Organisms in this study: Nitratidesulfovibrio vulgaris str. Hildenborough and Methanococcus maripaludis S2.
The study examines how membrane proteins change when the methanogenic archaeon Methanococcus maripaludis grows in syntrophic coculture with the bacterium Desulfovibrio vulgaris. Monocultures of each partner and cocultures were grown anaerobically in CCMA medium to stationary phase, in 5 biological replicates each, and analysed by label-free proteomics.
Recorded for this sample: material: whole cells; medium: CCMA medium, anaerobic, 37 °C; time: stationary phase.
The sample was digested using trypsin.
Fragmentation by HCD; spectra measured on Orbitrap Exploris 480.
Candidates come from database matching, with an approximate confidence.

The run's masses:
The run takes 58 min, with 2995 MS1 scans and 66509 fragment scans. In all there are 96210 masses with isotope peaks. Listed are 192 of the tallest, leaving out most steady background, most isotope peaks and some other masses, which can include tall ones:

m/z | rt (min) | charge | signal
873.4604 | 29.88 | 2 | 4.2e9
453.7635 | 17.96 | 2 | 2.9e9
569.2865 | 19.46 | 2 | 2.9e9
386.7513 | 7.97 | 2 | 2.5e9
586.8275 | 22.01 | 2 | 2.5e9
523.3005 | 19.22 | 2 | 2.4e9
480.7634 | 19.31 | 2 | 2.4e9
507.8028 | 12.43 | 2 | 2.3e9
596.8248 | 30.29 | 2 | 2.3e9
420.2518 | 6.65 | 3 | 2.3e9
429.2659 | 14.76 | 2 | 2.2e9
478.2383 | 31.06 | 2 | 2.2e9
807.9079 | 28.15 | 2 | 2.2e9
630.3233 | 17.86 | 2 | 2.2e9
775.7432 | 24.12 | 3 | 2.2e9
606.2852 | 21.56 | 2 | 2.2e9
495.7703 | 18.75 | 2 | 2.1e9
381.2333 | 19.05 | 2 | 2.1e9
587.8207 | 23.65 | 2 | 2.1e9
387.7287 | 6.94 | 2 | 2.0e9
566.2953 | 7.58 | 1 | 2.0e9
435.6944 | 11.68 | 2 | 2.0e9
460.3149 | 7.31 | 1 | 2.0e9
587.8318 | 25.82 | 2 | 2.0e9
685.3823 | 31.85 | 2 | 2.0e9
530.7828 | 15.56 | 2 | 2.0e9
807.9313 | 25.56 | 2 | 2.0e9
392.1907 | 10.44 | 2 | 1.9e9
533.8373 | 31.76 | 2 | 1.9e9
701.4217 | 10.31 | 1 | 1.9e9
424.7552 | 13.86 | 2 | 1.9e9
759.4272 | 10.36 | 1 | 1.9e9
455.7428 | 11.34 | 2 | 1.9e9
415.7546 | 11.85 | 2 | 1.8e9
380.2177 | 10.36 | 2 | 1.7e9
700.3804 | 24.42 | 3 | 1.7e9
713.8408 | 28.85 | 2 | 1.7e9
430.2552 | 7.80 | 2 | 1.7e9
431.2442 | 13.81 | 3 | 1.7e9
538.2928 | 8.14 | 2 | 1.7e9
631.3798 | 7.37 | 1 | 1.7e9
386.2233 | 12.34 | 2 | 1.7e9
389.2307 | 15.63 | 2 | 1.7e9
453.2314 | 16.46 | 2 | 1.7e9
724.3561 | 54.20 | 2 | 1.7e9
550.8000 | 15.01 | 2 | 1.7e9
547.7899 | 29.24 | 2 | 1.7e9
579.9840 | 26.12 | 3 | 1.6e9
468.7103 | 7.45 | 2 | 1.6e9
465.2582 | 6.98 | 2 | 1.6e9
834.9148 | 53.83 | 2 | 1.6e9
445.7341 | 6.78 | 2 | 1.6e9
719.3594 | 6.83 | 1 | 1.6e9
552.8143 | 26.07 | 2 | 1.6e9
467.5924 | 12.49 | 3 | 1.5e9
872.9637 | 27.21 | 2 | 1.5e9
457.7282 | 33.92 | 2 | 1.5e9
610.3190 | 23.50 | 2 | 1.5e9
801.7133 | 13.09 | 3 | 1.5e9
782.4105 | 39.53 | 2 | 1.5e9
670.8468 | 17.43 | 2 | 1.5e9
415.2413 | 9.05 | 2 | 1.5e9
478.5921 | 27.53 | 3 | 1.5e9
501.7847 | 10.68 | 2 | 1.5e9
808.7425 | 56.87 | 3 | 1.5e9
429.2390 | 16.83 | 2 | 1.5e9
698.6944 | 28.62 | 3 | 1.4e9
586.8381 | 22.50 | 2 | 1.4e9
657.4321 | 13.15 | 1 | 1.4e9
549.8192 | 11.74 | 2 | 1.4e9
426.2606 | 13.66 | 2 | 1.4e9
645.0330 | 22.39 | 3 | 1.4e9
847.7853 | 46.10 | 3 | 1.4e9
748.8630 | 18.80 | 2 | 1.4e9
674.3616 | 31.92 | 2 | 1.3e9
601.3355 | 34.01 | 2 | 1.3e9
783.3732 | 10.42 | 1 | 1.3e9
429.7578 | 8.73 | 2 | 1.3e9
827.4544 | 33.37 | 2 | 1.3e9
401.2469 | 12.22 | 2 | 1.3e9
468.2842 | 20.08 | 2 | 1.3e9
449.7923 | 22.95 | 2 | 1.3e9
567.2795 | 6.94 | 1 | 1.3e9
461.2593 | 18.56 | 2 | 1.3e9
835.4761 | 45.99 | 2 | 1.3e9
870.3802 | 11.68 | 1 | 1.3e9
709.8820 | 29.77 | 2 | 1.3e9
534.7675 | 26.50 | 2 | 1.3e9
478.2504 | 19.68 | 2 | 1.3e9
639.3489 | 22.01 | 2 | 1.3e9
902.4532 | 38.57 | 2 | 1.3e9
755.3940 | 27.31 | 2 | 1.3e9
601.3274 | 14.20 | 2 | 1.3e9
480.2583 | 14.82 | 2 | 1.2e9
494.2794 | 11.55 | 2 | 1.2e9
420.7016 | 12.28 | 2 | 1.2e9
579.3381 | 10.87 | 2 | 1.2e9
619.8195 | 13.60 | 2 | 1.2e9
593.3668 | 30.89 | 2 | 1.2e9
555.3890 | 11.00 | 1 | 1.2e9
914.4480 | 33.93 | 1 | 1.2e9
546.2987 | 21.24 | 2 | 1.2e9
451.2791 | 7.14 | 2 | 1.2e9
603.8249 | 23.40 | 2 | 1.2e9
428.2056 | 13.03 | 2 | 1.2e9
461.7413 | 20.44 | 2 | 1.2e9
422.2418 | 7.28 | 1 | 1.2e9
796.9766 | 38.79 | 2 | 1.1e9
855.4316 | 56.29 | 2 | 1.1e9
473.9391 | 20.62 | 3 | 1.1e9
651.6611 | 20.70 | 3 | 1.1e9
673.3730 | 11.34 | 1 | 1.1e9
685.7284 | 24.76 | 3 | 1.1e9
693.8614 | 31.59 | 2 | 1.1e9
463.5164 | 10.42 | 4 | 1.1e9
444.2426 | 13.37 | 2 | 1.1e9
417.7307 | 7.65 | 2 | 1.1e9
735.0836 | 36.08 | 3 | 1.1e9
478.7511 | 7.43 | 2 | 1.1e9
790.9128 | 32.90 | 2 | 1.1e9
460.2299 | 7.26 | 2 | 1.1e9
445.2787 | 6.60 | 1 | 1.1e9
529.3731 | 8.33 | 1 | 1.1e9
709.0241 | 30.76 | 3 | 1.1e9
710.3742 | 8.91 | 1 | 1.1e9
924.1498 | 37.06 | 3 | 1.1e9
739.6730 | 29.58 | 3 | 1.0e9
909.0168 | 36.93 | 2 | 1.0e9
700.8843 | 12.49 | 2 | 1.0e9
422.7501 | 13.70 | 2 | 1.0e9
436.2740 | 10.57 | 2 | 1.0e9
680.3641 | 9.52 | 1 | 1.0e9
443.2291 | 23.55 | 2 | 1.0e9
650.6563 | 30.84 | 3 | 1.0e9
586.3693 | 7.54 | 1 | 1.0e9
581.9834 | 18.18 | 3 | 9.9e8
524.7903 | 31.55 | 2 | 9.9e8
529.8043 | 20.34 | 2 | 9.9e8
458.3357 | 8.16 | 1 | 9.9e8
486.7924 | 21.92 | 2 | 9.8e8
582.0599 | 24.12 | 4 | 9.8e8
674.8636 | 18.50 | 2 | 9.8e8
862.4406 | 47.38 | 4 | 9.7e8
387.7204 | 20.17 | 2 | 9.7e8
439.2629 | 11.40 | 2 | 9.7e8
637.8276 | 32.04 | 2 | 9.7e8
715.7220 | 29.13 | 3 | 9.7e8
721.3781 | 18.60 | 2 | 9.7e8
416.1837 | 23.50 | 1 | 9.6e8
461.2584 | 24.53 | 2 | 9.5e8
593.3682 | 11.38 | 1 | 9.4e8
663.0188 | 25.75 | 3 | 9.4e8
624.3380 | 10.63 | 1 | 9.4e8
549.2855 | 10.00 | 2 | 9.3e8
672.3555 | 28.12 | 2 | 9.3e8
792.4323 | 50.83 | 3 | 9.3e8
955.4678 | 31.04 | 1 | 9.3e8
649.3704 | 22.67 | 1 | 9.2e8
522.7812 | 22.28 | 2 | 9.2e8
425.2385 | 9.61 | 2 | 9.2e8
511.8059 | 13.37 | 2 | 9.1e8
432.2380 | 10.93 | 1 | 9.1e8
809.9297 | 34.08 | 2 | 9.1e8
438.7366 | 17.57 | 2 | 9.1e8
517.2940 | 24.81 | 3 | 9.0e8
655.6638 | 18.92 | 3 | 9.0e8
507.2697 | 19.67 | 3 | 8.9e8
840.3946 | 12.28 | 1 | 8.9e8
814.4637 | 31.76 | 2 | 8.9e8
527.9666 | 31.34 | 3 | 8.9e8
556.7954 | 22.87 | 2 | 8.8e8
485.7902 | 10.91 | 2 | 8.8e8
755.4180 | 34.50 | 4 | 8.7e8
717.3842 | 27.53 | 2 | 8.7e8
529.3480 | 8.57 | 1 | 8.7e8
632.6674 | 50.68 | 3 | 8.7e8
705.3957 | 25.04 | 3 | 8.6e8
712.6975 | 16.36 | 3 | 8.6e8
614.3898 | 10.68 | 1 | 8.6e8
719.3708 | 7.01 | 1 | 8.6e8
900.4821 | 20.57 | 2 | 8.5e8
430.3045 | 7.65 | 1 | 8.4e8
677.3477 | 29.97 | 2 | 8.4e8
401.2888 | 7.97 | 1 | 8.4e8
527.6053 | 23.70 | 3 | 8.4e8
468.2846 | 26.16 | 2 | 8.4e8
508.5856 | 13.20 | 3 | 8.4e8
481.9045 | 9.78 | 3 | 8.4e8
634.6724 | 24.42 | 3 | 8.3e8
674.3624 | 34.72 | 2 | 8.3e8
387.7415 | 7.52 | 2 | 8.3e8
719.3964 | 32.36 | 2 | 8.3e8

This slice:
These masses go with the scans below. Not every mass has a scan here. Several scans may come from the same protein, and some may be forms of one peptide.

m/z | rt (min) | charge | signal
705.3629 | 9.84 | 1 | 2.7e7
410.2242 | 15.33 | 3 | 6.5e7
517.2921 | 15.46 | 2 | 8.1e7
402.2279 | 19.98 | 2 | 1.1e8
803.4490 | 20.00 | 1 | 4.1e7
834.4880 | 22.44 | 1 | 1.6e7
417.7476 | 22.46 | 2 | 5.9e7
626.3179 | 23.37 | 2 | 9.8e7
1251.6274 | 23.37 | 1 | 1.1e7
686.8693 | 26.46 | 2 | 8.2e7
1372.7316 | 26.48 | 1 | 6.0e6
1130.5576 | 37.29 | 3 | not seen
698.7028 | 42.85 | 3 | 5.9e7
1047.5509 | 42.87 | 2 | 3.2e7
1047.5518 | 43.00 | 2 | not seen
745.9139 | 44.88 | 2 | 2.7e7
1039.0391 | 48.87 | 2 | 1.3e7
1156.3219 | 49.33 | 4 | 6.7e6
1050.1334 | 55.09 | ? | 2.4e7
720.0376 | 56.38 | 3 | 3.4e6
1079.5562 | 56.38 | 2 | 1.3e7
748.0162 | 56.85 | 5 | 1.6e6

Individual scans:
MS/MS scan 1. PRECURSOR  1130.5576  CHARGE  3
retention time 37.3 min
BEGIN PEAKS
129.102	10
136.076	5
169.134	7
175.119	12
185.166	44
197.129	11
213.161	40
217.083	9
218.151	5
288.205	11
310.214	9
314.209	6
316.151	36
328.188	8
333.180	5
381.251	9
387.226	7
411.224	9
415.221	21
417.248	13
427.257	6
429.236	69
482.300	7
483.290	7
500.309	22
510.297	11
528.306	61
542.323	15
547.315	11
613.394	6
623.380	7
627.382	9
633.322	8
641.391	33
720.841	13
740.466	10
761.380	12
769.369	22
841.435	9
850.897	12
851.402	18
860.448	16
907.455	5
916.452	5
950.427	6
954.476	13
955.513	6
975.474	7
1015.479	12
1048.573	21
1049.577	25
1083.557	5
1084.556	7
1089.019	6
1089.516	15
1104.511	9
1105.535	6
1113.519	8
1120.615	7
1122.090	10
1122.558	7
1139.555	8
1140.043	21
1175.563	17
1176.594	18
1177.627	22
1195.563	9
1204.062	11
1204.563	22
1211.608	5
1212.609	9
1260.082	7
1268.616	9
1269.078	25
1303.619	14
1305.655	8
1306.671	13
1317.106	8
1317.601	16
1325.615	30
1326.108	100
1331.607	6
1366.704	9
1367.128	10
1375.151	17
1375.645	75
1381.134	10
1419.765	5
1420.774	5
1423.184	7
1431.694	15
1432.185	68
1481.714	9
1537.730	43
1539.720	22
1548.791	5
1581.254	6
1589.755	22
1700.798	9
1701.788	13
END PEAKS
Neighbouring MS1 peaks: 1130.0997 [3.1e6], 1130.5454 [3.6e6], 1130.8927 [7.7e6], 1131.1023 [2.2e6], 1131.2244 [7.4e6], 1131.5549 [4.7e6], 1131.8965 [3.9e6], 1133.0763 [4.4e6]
Top candidate: IVTDVLVNEETFSEIYPHQAEDVQTDEIR [firm]
Peaks accounted for:
136.08,Y immonium
175.12,y1
185.17,a2
213.16,b2
217.08,int TD
288.21,y2
314.21,b3
316.15,int VTD
328.19,int DVL
411.22,b4-H2O
415.22,int VTDV
417.25,y3
427.26,int DVLV
429.24,b4
500.31,a5
510.30,b5-H2O
528.31,b5
613.39,a6
623.38,b6-H2O
633.32,y5
641.39,b6
720.84,y12 2+
740.47,b7
761.38,y6
769.37,y13 2+
850.90,y14 2+
851.40,y14 2+ isotope
860.45,y7
907.46,y15 2+
975.47,y8
1015.48,y17 2+
1089.02,y18 2+
1104.51,y9
1139.56,y19 2+
1175.56,y10
1195.56,y20-NH3 2+
1204.06,y20 2+
1204.56,y20 2+ isotope
1260.08,y21-NH3 2+
1303.62,y11
1317.11,y22-NH3 2+
1317.60,y22-NH3 2+ isotope
1325.62,y22 2+
1375.15,y23 2+
1423.18,y24-NH3 2+
1431.69,y24 2+
1537.73,y13
1700.80,y14
1701.79,y14 isotope

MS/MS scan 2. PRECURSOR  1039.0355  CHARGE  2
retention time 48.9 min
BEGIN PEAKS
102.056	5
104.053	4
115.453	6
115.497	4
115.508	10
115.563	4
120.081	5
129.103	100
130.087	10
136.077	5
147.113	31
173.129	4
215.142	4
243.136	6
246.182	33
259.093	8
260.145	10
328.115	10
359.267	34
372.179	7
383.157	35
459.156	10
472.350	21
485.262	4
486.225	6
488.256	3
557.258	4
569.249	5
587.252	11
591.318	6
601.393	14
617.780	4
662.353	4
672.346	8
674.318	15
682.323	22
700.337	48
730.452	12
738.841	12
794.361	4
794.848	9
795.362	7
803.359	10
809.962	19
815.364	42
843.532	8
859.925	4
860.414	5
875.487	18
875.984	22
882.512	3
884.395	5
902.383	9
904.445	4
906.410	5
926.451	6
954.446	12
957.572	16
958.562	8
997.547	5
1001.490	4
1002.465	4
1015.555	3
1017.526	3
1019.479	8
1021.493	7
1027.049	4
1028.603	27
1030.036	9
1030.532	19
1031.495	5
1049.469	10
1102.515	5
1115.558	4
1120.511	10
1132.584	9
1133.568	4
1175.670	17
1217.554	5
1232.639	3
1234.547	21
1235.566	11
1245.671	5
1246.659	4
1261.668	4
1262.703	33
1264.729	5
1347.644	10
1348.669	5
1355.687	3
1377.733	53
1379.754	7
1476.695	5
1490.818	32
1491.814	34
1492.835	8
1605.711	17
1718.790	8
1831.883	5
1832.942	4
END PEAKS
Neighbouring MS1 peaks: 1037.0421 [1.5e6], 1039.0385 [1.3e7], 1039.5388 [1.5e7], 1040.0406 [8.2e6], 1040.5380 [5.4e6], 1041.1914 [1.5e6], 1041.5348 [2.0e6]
Top candidate: (-17.03)-QTDMKLDSFANLEEILVK [firm]
Peaks accounted for:
102.06,E immonium
104.05,M immonium
120.08,F immonium
129.10,y1-H2O
130.09,y1-NH3
147.11,y1
215.14,int LE-CO
243.14,int LE
246.18,y2
259.09,int EE
260.15,int MK
328.12,b3
359.27,y3
372.18,int LEE
459.16,b4
472.35,y4
485.26,int LEEI
486.23,int NLEE
488.26,int DMKL
569.25,b5-H2O
587.25,b5
601.39,y5
617.78,b11 2+
672.35,a6
674.32,b12 2+
682.32,b6-H2O
700.34,b6
738.84,b13 2+
794.36,b14-H2O 2+
794.85,b14-NH3 2+
803.36,b14 2+
809.96,y14 2+
815.36,b7
843.53,y7
875.49,y15 2+
875.98,y15 2+ isotope
884.40,b8-H2O
957.57,y8
1028.60,y9
1030.04,precursor-H2O 2+
1030.53,precursor-NH3 2+
1049.47,b9
1120.51,b10
1175.67,y10
1234.55,b11
1245.67,y11-NH3
1262.70,y11
1347.64,b12
1377.73,y12
1490.82,y13
1491.81,y13 isotope
1605.71,b14
1718.79,b15
1831.88,b16

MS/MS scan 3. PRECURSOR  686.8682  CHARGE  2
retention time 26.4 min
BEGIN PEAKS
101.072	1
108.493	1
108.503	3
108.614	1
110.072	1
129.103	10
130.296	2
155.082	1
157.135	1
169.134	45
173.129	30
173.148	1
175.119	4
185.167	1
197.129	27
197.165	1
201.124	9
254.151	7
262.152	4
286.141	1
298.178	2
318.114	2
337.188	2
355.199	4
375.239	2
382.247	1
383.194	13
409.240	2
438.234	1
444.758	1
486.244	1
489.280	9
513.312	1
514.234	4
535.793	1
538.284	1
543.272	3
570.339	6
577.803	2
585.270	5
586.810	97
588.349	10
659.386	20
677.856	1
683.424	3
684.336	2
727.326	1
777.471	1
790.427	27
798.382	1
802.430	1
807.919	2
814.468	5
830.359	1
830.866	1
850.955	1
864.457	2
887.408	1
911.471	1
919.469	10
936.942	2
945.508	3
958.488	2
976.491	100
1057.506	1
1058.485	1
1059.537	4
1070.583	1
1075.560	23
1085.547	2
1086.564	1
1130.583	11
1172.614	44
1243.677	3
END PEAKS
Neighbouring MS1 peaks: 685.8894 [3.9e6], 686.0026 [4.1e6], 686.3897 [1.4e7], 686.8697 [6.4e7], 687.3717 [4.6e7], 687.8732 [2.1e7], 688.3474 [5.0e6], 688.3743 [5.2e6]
Top candidate: TVPVGEMAVNISR [firm]
Peaks accounted for:
169.13,int VP-CO
173.13,a2
175.12,y1
197.13,int VP
201.12,b2
254.15,int PVG
262.15,y2
286.14,int VGE
298.18,b3
318.11,int GEM
375.24,y3
383.19,int PVGE
489.28,y4
514.23,int PVGEM
538.28,y10 2+
570.34,y5-H2O
577.80,y11-H2O 2+
585.27,int PVGEMA
586.81,y11 2+
588.35,y5
659.39,y6
790.43,y7
919.47,y8
958.49,y9-H2O
976.49,y9
1075.56,y10
1172.61,y11
Likely also present: KIANMMLGPLQR, 2+, precursor 686.39. Ions: y6 683.42, b7 802.43, y7 814.47, y8 945.51, y10 1130.58, y11 1243.68

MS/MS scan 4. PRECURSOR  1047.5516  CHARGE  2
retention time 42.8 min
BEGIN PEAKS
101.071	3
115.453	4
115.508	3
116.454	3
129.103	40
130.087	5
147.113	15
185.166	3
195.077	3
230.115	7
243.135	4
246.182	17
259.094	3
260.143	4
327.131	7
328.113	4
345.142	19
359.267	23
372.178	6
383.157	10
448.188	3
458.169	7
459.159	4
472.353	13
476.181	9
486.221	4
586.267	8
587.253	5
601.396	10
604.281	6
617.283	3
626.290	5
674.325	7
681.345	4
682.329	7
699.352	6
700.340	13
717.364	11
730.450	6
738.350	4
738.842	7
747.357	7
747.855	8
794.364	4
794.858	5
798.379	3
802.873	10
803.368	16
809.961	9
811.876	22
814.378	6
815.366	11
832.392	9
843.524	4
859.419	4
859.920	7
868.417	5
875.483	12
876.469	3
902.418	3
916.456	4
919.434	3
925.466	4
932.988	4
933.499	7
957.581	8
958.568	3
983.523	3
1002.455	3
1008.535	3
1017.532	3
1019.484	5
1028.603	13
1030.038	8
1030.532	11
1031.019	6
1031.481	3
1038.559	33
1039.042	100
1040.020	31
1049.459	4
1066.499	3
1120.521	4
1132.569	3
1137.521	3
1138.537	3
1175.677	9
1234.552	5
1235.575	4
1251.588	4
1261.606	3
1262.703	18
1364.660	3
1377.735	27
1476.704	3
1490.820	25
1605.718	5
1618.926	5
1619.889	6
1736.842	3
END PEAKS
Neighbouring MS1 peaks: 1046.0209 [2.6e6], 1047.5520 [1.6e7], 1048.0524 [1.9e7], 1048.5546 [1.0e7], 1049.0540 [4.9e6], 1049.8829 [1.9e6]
Relative to scan 2, the neutral mass is about 17.03 Da heavier. Shared peaks include scan 2's y7, y9, y10, y11, y12, y13, y14 2+ and y15 2+. Moved by the same mass: that scan's b3 to 345.14, b4 to 476.18, b5 to 604.28, b6 to 717.36, b7 to 832.39.
Top candidate: QTDMKLDSFANLEEILVK [firm]
Peaks accounted for:
101.07,a1
129.10,y1-H2O
130.09,y1-NH3
147.11,y1
230.12,b2
243.14,int LE
246.18,y2
259.09,int EE
260.14,int MK
327.13,b3-H2O
328.11,b3-NH3
345.14,b3
359.27,y3
372.18,int LEE
448.19,a4
458.17,b4-H2O
459.16,b4-NH3
472.35,y4
476.18,b4
486.22,int NLEE
586.27,b5-H2O
587.25,b5-NH3
601.40,y5
604.28,b5
617.28,b11-H2O 2+
626.29,b11 2+
674.33,b12-NH3 2+
699.35,b6-H2O
700.34,b6-NH3
717.36,b6
738.35,b13-H2O 2+
738.84,b13-NH3 2+
747.36,b13 2+
747.86,b13 2+ isotope
802.87,b14-H2O 2+
803.37,b14-NH3 2+
809.96,y14 2+
811.88,b14 2+
814.38,b7-H2O
815.37,b7-NH3
832.39,b7
843.52,y7
859.42,b15-H2O 2+
859.92,b15-H2O 2+ isotope
868.42,b15 2+
875.48,y15 2+
916.46,b16-NH3 2+
919.43,b8
932.99,y16 2+
983.52,y17 2+
1028.60,y9
1039.04,precursor-NH3 2+
1049.46,b9-NH3
1066.50,b9
1137.52,b10
1175.68,y10
1234.55,b11-NH3
1251.59,b11
1262.70,y11
1364.66,b12
1377.74,y12
1490.82,y13
1605.72,b14-NH3
1618.93,y14

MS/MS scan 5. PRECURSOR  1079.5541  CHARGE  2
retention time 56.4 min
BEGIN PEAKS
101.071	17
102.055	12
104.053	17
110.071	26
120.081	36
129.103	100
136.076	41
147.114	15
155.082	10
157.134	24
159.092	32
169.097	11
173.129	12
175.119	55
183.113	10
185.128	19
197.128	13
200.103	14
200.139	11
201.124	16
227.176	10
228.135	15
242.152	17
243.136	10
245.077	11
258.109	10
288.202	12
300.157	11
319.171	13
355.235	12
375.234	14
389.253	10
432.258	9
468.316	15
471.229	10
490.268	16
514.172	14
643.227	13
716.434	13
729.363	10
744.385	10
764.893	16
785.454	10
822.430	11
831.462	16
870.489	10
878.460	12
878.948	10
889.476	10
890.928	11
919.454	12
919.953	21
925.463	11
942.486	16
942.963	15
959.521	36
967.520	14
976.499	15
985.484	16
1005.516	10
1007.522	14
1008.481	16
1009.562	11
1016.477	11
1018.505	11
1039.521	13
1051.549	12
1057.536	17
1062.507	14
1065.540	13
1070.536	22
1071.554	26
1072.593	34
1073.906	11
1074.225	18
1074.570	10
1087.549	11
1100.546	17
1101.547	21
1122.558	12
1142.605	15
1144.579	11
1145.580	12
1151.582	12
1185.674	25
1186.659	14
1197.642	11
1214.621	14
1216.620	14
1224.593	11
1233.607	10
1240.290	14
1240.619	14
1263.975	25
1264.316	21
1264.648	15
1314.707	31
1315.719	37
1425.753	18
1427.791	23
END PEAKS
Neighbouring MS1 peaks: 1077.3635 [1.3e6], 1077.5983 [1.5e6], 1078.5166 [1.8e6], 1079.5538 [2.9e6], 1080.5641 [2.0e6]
Top candidate: QADDTEALELLQDLIDVTR [firm]
Peaks accounted for:
101.07,a1
102.06,E immonium
175.12,y1
200.10,b2
355.24,int LLQ
375.23,y3
490.27,y4
514.17,b5-NH3
643.23,b6-NH3
716.43,y6
831.46,y7
942.49,y8-NH3
959.52,y8
1070.54,precursor-H2O 2+
1072.59,y9
1185.67,y10
1314.71,y11
1315.72,y11 isotope
1427.79,y12

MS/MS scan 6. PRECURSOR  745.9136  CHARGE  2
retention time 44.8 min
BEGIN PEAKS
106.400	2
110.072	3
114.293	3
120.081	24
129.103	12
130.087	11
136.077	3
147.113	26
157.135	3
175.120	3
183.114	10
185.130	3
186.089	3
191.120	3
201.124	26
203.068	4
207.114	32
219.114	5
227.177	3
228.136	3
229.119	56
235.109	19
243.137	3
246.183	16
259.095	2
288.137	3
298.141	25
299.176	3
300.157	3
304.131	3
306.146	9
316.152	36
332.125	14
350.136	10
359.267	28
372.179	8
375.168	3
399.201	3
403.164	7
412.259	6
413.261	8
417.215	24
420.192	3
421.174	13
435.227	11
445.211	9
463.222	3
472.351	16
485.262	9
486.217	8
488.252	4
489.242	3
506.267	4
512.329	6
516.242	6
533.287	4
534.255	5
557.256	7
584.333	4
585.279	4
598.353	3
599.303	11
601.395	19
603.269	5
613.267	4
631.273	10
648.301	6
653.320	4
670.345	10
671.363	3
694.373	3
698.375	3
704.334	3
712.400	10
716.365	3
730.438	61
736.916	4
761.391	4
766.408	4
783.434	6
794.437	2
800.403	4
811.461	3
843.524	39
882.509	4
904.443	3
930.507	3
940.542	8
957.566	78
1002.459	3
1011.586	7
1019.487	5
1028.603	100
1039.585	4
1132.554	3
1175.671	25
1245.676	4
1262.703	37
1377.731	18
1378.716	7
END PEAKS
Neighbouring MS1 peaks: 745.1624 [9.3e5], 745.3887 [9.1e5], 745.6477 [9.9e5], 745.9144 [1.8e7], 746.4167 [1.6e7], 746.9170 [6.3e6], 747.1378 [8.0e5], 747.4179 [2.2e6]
Compared with scan 4, this peptide measures about 603.28 Da lighter. Shared peaks include that scan's y3, y4, y5, y7, y9, y10, y11 and y12. Moved by the same mass: that scan's b7 to 229.12 (b2 here), b8 to 316.15 (b3 here), b9 to 463.22 (b4 here), b10 to 534.26 (b5 here), b11 to 648.30 (b6 here).
Top candidate: LDSFANLEEILVK [firm]
Peaks accounted for:
120.08,F immonium
129.10,y1-H2O
130.09,y1-NH3
147.11,y1
186.09,int AN
191.12,int FA-CO
201.12,a2
203.07,int DS
207.11,int SF-CO
219.11,int FA
227.18,int IL
228.14,int NL
229.12,b2
235.11,int SF
243.14,int LE
246.18,y2
259.10,int EE
288.14,int SFA-H2O
298.14,b3-H2O
306.15,int SFA
316.15,b3
332.13,int DSF-H2O
350.14,int DSF
359.27,y3
372.18,int LEE
413.26,y7-H2O 2+
420.19,int SFAN
421.17,int DSFA
435.23,a4
445.21,b4-H2O
463.22,b4
472.35,y4
485.26,int LEEI
506.27,a5
516.24,b5-H2O
534.26,b5
601.40,y5
631.27,b6-NH3
648.30,b6
730.44,y6
761.39,b7
843.52,y7
940.54,y8-NH3
957.57,y8
1028.60,y9
1132.55,b10
1175.67,y10
1245.68,y11-NH3
1262.70,y11
1377.73,y12

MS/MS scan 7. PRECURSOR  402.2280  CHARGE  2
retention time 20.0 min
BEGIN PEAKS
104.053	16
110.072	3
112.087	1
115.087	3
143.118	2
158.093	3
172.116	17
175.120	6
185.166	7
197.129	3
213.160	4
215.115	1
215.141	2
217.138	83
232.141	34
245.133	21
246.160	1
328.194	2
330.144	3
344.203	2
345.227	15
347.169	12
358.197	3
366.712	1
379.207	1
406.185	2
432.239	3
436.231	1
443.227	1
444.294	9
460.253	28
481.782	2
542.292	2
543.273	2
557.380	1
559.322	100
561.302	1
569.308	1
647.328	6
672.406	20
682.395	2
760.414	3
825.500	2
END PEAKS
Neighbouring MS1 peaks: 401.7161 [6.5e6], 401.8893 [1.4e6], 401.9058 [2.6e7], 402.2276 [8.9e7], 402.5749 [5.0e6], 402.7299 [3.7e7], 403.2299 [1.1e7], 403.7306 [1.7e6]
Top candidate: MIVIDGR [firm]
Peaks accounted for:
104.05,M immonium
112.09,R-NH3 immonium
158.09,y1-NH3
175.12,y1
185.17,int IV-CO
213.16,int IV
215.12,y2-NH3
217.14,a2
232.14,y2
245.13,b2
328.19,y6-NH3 2+
330.14,y3-NH3
344.20,b3
347.17,y3
443.23,y4-NH3
460.25,y4
542.29,y5-NH3
559.32,y5
672.41,y6
Likely also present: AAVHGPNLVGLR, 3+, precursor 401.91. Ions: y3 345.23, b4 379.21, b5 436.23, y4 444.29, y5 557.38, b7 647.33, b8 760.41, y8 825.50

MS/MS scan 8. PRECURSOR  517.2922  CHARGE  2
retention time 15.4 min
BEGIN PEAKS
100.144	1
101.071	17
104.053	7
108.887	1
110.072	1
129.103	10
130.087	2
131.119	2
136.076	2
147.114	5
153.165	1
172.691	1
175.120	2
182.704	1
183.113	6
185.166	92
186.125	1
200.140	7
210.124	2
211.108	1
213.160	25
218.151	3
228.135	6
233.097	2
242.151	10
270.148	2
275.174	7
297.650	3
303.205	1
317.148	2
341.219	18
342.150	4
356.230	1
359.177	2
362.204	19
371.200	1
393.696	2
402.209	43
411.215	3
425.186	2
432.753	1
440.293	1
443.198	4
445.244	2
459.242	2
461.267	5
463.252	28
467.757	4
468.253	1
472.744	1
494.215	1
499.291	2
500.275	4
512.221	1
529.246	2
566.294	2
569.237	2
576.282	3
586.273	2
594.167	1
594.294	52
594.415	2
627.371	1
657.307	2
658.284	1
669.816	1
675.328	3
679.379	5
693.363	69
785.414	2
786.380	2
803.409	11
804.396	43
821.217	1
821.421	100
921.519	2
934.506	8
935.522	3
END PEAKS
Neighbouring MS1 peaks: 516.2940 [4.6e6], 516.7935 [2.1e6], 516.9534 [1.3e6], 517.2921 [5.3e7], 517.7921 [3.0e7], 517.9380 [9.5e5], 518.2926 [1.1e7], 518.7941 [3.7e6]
Top candidate: VIQVMTSGAK [firm]
Peaks accounted for:
101.07,Q immonium
104.05,M immonium
129.10,y1-H2O
130.09,y1-NH3
147.11,y1
185.17,a2
200.14,y2-H2O
213.16,b2
218.15,y2
233.10,int MT
242.15,int IQ
275.17,y3
297.65,y6 2+
317.15,int TSGA
341.22,b3
359.18,int QVM
362.20,y4
402.21,y8-H2O 2+
411.22,y8 2+
440.29,b4
445.24,y5-H2O
459.24,y9-NH3 2+
463.25,y5
467.76,y9 2+
576.28,y6-H2O
594.29,y6
693.36,y7
803.41,y8-H2O
804.40,y8-NH3
821.42,y8
934.51,y9
Likely also present: LGGKLEVYR, 2+, precursor 517.81. Ions: y1 175.12, b3 228.14, b4 356.23, y4 566.29, y5 679.38, y8 921.52

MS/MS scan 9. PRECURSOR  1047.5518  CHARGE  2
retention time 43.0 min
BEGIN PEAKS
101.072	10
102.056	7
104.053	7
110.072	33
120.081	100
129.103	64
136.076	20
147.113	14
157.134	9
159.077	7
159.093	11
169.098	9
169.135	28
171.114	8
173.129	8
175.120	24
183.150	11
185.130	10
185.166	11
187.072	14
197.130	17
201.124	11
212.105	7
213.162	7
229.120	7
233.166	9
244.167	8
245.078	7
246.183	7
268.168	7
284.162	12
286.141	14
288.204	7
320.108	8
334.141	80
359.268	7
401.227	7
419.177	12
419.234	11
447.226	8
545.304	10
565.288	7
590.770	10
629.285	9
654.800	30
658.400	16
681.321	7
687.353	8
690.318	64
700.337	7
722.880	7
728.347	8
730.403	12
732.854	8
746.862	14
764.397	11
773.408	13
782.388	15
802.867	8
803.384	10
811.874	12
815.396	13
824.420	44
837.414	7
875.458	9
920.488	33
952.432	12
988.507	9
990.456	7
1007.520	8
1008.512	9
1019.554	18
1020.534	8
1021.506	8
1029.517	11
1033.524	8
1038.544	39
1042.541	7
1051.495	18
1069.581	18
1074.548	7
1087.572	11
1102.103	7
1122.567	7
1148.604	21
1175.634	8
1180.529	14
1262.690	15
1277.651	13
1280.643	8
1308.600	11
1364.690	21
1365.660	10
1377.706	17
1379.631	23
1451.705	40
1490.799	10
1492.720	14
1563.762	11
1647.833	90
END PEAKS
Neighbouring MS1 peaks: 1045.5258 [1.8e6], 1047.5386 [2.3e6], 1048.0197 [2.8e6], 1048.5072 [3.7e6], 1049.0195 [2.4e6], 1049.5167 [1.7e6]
The same precursor as scan 4 and at about the same time. Recurring here: that scan's b14 2+, y1, y2, y3, y11, y12 and y13.
Top candidate: QTDMKLDSFANLEEILVK [good]
Peaks accounted for:
101.07,a1
102.06,E immonium
104.05,M immonium
120.08,F immonium
129.10,y1-H2O
147.11,y1
212.11,b2-H2O
246.18,y2
359.27,y3
700.34,b6-NH3
802.87,b14-H2O 2+
811.87,b14 2+
1038.54,precursor-H2O 2+
1262.69,y11
1377.71,y12
1490.80,y13
Likely also present: ADFIPVSSEEVFDIQELR, 2+, precursor 1047.53. Ions: y1 175.12, b2 187.07, y2 288.20, b3 334.14, b4 447.23, y4 545.30, y7 920.49, y8 1019.55, y9 1148.60, y12 1451.71, y14 1647.83

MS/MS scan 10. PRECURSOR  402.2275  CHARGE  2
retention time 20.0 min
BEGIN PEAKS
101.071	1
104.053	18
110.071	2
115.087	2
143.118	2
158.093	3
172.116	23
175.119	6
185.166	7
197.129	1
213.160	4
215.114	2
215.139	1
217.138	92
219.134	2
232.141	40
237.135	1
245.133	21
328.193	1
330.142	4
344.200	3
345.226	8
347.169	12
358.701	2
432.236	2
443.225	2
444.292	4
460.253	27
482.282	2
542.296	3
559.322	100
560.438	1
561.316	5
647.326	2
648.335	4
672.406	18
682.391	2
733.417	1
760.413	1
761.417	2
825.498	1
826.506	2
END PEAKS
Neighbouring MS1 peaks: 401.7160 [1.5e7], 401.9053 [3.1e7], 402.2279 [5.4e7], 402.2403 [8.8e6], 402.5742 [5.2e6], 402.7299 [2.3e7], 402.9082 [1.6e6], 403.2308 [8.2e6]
The same precursor as scan 7 and at about the same time. The peaks in common include scan 7's b2, b3, y1, y2, y3, y4, y5 and y6.
Top candidate: MIVIDGR [firm]
Peaks accounted for:
104.05,M immonium
158.09,y1-NH3
175.12,y1
185.17,int IV-CO
213.16,int IV
215.11,y2-NH3
217.14,a2
232.14,y2
245.13,b2
328.19,y6-NH3 2+
330.14,y3-NH3
344.20,b3
347.17,y3
443.23,y4-NH3
460.25,y4
542.30,y5-NH3
559.32,y5
672.41,y6
Likely also present: AAVHGPNLVGLR, 3+, precursor 401.91. Ions: y3 345.23, y4 444.29, b7 647.33, b8 760.41, y8 825.50

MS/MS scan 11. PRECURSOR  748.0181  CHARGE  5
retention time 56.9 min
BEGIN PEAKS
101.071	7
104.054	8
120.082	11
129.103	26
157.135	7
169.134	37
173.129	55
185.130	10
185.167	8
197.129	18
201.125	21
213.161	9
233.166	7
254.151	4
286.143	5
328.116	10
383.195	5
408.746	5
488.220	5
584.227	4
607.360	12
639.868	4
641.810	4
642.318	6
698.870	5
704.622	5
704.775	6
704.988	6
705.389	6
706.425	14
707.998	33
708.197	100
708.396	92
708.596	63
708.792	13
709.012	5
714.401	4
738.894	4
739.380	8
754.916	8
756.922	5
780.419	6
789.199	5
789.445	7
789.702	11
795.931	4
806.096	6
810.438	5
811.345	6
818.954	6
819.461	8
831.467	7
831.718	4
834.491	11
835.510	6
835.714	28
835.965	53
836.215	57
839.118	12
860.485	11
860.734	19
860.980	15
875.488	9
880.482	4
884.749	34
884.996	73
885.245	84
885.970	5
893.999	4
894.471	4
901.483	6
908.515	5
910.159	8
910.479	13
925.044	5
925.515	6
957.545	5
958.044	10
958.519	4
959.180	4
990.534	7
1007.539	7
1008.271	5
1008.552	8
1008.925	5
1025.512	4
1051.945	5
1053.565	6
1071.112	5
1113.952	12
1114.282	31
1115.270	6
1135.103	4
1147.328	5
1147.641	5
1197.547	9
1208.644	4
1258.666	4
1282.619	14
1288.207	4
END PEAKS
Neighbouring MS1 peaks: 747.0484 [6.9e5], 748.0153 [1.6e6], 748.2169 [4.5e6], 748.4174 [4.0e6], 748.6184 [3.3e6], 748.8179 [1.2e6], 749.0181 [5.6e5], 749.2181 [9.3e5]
Top candidate: TVPVGEMAVNISRELYKVIQVMTSGAKQVATLFR [good]
Peaks accounted for:
101.07,Q immonium
104.05,M immonium
120.08,F immonium
173.13,a2
201.13,b2
408.75,y7-H2O 2+
607.36,y5
639.87,y12 2+
705.39,y13 2+
706.43,y6
708.00,y32 5+
708.20,y32 5+ isotope
708.40,y32 5+ 2nd isotope
708.60,y32 5+ 3rd isotope
754.92,y14 2+
810.44,y15-NH3 2+
818.95,y15 2+
819.46,y15 2+ isotope
834.49,y7
875.49,y16 2+
925.04,y17 2+
1113.95,y30 3+
1114.28,y30 3+ isotope

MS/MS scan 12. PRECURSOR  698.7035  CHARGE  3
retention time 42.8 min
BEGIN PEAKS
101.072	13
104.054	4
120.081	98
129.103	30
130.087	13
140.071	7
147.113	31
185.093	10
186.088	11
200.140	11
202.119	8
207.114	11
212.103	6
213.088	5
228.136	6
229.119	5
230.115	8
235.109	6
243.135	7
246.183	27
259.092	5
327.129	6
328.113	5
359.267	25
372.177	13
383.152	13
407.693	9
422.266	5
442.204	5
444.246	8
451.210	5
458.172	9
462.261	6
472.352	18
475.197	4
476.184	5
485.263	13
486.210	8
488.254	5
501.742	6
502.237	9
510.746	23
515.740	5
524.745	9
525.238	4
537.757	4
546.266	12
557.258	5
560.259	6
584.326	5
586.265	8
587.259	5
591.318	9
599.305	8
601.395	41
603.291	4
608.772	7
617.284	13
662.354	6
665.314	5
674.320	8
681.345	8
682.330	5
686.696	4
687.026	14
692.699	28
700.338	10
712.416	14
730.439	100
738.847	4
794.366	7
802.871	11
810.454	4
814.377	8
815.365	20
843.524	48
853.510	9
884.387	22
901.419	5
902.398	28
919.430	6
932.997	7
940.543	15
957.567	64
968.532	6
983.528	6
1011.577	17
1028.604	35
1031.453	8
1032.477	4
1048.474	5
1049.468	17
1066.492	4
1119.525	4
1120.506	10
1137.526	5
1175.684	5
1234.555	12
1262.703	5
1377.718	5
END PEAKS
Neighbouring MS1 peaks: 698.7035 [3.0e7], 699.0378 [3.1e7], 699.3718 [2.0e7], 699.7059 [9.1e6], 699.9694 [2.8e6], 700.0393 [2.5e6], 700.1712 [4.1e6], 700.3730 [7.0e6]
The same neutral mass as scan 4, at another charge and at about the same time. Recurring here: that scan's y4, y5, y7, y9, y10, y11, y16 2+ and y17 2+.
Top candidate: QTDMKLDSFANLEEILVK [firm]
Peaks accounted for:
101.07,a1
104.05,M immonium
120.08,F immonium
129.10,y1-H2O
130.09,y1-NH3
147.11,y1
186.09,int AN
200.14,int NL-CO
202.12,a2
207.11,int SF-CO
212.10,b2-H2O
213.09,b2-NH3
228.14,int NL
229.12,int LD
230.12,b2
235.11,int SF
243.14,int LE
246.18,y2
259.09,int EE
327.13,b3-H2O
328.11,b3-NH3
359.27,y3
372.18,int LEE
407.69,b7-H2O 2+
422.27,y7 2+
444.25,int KLDS
451.21,b8-H2O 2+
458.17,b4-H2O
472.35,y4
476.18,b4
485.26,int LEEI
488.25,int DMKL
524.75,b9-H2O 2+
525.24,b9-NH3 2+
560.26,b10-H2O 2+
586.27,b5-H2O
587.26,b5-NH3
601.40,y5
617.28,b11-H2O 2+
674.32,b12-NH3 2+
692.70,precursor-H2O 3+
700.34,b6-NH3
730.44,y6
738.85,b13-NH3 2+
802.87,b14-H2O 2+
814.38,b7-H2O
815.37,b7-NH3
843.52,y7
901.42,b8-H2O
902.40,b8-NH3
919.43,b8
933.00,y16 2+
940.54,y8-NH3
957.57,y8
983.53,y17 2+
1011.58,y9-NH3
1028.60,y9
1048.47,b9-H2O
1049.47,b9-NH3
1066.49,b9
1119.53,b10-H2O
1120.51,b10-NH3
1137.53,b10
1175.68,y10
1234.56,b11-NH3
1262.70,y11

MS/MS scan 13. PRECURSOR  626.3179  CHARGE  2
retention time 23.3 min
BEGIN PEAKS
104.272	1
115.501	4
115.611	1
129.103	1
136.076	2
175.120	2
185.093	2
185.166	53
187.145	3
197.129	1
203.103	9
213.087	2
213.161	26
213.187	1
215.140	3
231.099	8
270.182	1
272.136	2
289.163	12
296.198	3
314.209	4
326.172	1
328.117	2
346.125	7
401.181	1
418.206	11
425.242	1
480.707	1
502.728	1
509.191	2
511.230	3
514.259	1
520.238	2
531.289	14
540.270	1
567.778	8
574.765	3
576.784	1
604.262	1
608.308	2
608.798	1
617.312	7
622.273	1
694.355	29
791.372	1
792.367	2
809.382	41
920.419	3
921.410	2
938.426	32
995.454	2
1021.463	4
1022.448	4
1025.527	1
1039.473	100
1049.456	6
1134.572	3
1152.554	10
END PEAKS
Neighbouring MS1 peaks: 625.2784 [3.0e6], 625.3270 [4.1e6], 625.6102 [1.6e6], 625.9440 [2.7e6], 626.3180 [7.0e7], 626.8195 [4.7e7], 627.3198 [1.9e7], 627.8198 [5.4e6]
Top candidate: VLTEDYLENR [firm]
Peaks accounted for:
136.08,Y immonium
175.12,y1
185.17,a2
187.15,int LT-CO
197.13,int LT-H2O
203.10,int TE-CO
213.09,int TE-H2O
213.16,b2
215.14,int LT
231.10,int TE
272.14,y2-NH3
289.16,y2
296.20,b3-H2O
314.21,b3
328.12,int TED-H2O
346.13,int TED
401.18,y3-NH3
418.21,y3
425.24,b4-H2O
509.19,int TEDY
511.23,y8-H2O 2+
514.26,y4-NH3
520.24,y8 2+
531.29,y4
540.27,b5-H2O
567.78,y9-H2O 2+
576.78,y9 2+
617.31,precursor-H2O 2+
694.36,y5
791.37,y6-H2O
809.38,y6
920.42,y7-H2O
938.43,y7
1021.46,y8-H2O
1022.45,y8-NH3
1039.47,y8
1152.55,y9

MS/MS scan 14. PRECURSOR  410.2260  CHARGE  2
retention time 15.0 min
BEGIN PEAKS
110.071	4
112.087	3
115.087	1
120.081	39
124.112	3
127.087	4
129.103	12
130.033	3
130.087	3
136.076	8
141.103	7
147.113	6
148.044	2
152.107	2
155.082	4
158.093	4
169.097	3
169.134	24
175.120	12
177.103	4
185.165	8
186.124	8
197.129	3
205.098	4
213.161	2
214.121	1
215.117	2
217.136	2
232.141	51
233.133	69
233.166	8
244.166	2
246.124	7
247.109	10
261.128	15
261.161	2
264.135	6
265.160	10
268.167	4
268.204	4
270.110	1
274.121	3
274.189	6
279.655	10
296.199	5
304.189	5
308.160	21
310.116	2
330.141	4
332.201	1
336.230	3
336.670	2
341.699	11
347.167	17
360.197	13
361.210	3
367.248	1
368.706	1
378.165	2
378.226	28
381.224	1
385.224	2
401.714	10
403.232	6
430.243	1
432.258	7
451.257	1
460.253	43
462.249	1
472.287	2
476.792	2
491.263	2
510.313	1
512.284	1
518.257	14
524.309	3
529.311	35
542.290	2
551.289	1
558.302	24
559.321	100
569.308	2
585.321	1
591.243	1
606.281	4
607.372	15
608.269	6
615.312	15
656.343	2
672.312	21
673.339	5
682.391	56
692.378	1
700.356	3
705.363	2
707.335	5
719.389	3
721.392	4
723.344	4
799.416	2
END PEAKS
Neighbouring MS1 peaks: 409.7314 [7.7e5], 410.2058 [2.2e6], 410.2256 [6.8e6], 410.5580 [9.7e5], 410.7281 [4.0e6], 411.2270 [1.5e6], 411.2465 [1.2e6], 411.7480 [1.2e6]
Compared with scan 7, the neutral mass is about 16.00 Da heavier. Shared peaks include that scan's y1, y2, y3, y4 and y5. Moved by the same mass: scan 7's b2 to 261.13, b3 to 360.20.
Top candidate: M(+15.99)IVIDGR [firm]
Peaks accounted for:
112.09,R-NH3 immonium
158.09,y1-NH3
175.12,y1
197.13,b2-CH4SO
215.12,y2-NH3
232.14,y2
233.13,a2
261.13,b2
296.20,b3-CH4SO
330.14,y3-NH3
332.20,a3
347.17,y3
360.20,b3
378.23,precursor-CH4SO 2+
401.71,precursor-NH3 2+
460.25,y4
524.31,b5-CH4SO
542.29,y5-NH3
559.32,y5
Likely also present: KGPFVDGHLMK, 3+, precursor 410.22. Ions: y1 147.11, b2 186.12, b4 430.24, b5 529.31, y5 585.32, y7 799.42

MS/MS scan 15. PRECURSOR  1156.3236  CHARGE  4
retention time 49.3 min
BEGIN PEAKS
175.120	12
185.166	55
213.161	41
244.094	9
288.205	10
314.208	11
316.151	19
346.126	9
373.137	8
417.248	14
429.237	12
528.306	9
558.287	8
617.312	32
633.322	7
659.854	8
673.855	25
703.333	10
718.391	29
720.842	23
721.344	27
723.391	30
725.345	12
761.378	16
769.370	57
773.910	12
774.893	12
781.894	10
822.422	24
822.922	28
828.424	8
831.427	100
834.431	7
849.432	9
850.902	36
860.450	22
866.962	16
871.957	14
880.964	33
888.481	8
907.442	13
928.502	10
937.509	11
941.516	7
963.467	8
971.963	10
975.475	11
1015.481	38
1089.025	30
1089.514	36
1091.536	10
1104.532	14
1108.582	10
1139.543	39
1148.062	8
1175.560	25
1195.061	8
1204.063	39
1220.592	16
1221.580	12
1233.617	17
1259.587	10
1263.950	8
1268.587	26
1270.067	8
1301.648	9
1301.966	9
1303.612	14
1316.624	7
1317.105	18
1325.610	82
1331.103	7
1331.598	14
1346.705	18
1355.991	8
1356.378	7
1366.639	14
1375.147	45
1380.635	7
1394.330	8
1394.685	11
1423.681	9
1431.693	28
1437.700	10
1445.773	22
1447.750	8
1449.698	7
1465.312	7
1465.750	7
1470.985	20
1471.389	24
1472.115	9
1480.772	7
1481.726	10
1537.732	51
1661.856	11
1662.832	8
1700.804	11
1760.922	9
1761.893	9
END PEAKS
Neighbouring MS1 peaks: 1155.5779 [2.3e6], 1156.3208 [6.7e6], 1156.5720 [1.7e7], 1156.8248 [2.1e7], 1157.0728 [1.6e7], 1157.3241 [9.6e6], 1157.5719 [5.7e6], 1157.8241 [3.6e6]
Relative to scan 1, the neutral mass is about 1232.61 Da heavier. The peaks in common include that scan's y15 2+, y17 2+, y18 2+, y19 2+, y20 2+, y22 2+, y23 2+ and y24 2+. Shifted by that mass: that scan's b2 to 1445.77 (b12 here), b4 to 1661.86 (b14 here), b5 to 1760.92 (b15 here).
Top candidate: VLTEDYLENRIVTDVLVNEETFSEIYPHQAEDVQTDEIR [firm]
Peaks accounted for:
175.12,y1
185.17,a2
213.16,b2
244.09,int EN
288.21,y2
314.21,b3
316.15,int VTD
346.13,int TED
373.14,int NEE
417.25,y3
429.24,int IVTD
558.29,b5
617.31,b10 2+
633.32,y5
673.86,b11 2+
703.33,b6-H2O
720.84,y12 2+
721.34,b6
723.39,b12 2+
761.38,y6
769.37,y13 2+
773.91,b13 2+
822.42,b14-H2O 2+
822.92,b14-NH3 2+
831.43,b14 2+
834.43,b7
850.90,y14 2+
860.45,y7
871.96,b15-H2O 2+
880.96,b15 2+
907.44,y15 2+
928.50,b16-H2O 2+
937.51,b16 2+
963.47,b8
971.96,y16 2+
975.48,y8
1015.48,y17 2+
1089.03,y18 2+
1104.53,y9
1108.58,b19 2+
1139.54,y19 2+
1175.56,y10
1195.06,y20-H2O 2+
1204.06,y20 2+
1220.59,y31 3+
1233.62,b10
1259.59,y21-H2O 2+
1268.59,y21 2+
1303.61,y11
1317.11,y22-NH3 2+
1325.61,y22 2+
1346.71,b11
1366.64,y23-NH3 2+
1375.15,y23 2+
1431.69,y24 2+
1445.77,b12
1537.73,y13
1661.86,b14
1700.80,y14
1760.92,b15

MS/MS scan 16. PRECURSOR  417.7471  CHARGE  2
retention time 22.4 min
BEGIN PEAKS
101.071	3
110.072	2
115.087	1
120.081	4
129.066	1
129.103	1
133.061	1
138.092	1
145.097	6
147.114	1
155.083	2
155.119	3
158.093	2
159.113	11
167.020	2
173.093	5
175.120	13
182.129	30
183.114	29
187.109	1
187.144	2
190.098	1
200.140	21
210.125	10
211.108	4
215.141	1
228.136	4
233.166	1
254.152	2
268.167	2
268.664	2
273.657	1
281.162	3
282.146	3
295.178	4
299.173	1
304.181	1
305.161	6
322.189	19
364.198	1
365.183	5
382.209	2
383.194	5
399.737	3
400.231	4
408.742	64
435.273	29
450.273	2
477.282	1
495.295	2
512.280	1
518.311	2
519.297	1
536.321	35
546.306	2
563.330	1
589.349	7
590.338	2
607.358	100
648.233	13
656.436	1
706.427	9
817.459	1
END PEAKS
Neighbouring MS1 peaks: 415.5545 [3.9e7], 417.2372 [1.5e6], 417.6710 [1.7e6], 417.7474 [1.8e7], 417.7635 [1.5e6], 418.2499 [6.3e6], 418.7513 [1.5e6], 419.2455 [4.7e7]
Top candidate: QVATLFR [firm]
Peaks accounted for:
101.07,a1
120.08,F immonium
145.10,int AT-CO
155.08,int AT-H2O
158.09,y1-NH3
173.09,int AT
175.12,y1
187.14,int TL-CO
200.14,a2
210.13,b2-H2O
211.11,b2-NH3
215.14,int TL
228.14,b2
268.66,y4 2+
281.16,b3-H2O
282.15,b3-NH3
295.18,y5-H2O 2+
299.17,b3
304.18,y5 2+
305.16,y2-NH3
322.19,y2
382.21,b4-H2O
383.19,b4-NH3
408.74,precursor-H2O 2+
435.27,y3
495.30,b5-H2O
518.31,y4-H2O
519.30,y4-NH3
536.32,y4
589.35,y5-H2O
590.34,y5-NH3
607.36,y5
706.43,y6

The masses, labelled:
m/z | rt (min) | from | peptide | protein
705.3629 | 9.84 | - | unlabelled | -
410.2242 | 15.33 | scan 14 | M(+15.99)IVIDGR | Uncharacterized protein (Q72F08)
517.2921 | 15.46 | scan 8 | VIQVMTSGAK | Uncharacterized protein (Q72F08)
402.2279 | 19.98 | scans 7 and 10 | MIVIDGR | Uncharacterized protein (Q72F08)
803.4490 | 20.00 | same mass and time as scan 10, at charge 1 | MIVIDGR | Uncharacterized protein (Q72F08)
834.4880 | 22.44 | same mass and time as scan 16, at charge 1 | QVATLFR | Uncharacterized protein (Q72F08)
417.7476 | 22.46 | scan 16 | QVATLFR | Uncharacterized protein (Q72F08)
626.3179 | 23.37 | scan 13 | VLTEDYLENR | Uncharacterized protein (Q72F08)
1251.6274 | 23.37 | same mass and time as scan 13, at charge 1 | VLTEDYLENR | Uncharacterized protein (Q72F08)
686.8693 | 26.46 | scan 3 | TVPVGEMAVNISR | Uncharacterized protein (Q72F08)
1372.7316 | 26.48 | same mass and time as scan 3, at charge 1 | TVPVGEMAVNISR | Uncharacterized protein (Q72F08)
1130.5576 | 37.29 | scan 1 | IVTDVLVNEETFSEIYPHQAEDVQTDEIR | Uncharacterized protein (Q72F08)
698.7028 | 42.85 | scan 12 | QTDMKLDSFANLEEILVK | Uncharacterized protein (Q72F08)
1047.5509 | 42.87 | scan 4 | QTDMKLDSFANLEEILVK | Uncharacterized protein (Q72F08)
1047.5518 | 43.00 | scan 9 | QTDMKLDSFANLEEILVK | Uncharacterized protein (Q72F08)
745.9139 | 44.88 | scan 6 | LDSFANLEEILVK | Uncharacterized protein (Q72F08)
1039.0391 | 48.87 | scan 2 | (-17.03)-QTDMKLDSFANLEEILVK | Uncharacterized protein (Q72F08)
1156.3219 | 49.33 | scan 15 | VLTEDYLENRIVTDVLVNEETFSEIYPHQAEDVQTDEIR | Uncharacterized protein (Q72F08)
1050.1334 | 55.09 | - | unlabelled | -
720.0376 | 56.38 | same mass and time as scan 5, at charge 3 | QADDTEALELLQDLIDVTR | Uncharacterized protein (Q72F08)
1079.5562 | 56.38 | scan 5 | QADDTEALELLQDLIDVTR | Uncharacterized protein (Q72F08)
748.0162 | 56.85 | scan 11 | TVPVGEMAVNISRELYKVIQVMTSGAKQVATLFR | Uncharacterized protein (Q72F08)

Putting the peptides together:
- Scans 1, 2, 3, 4, 5, 6, 7, 8, 9, 10, 11, 12, 13, 14, 15 and 16: 11 peptides of Uncharacterized protein (DVU_0410, Q72F08, Nitratidesulfovibrio vulgaris). These scans cover residues 1-64 and 70-122 of its 201 residues.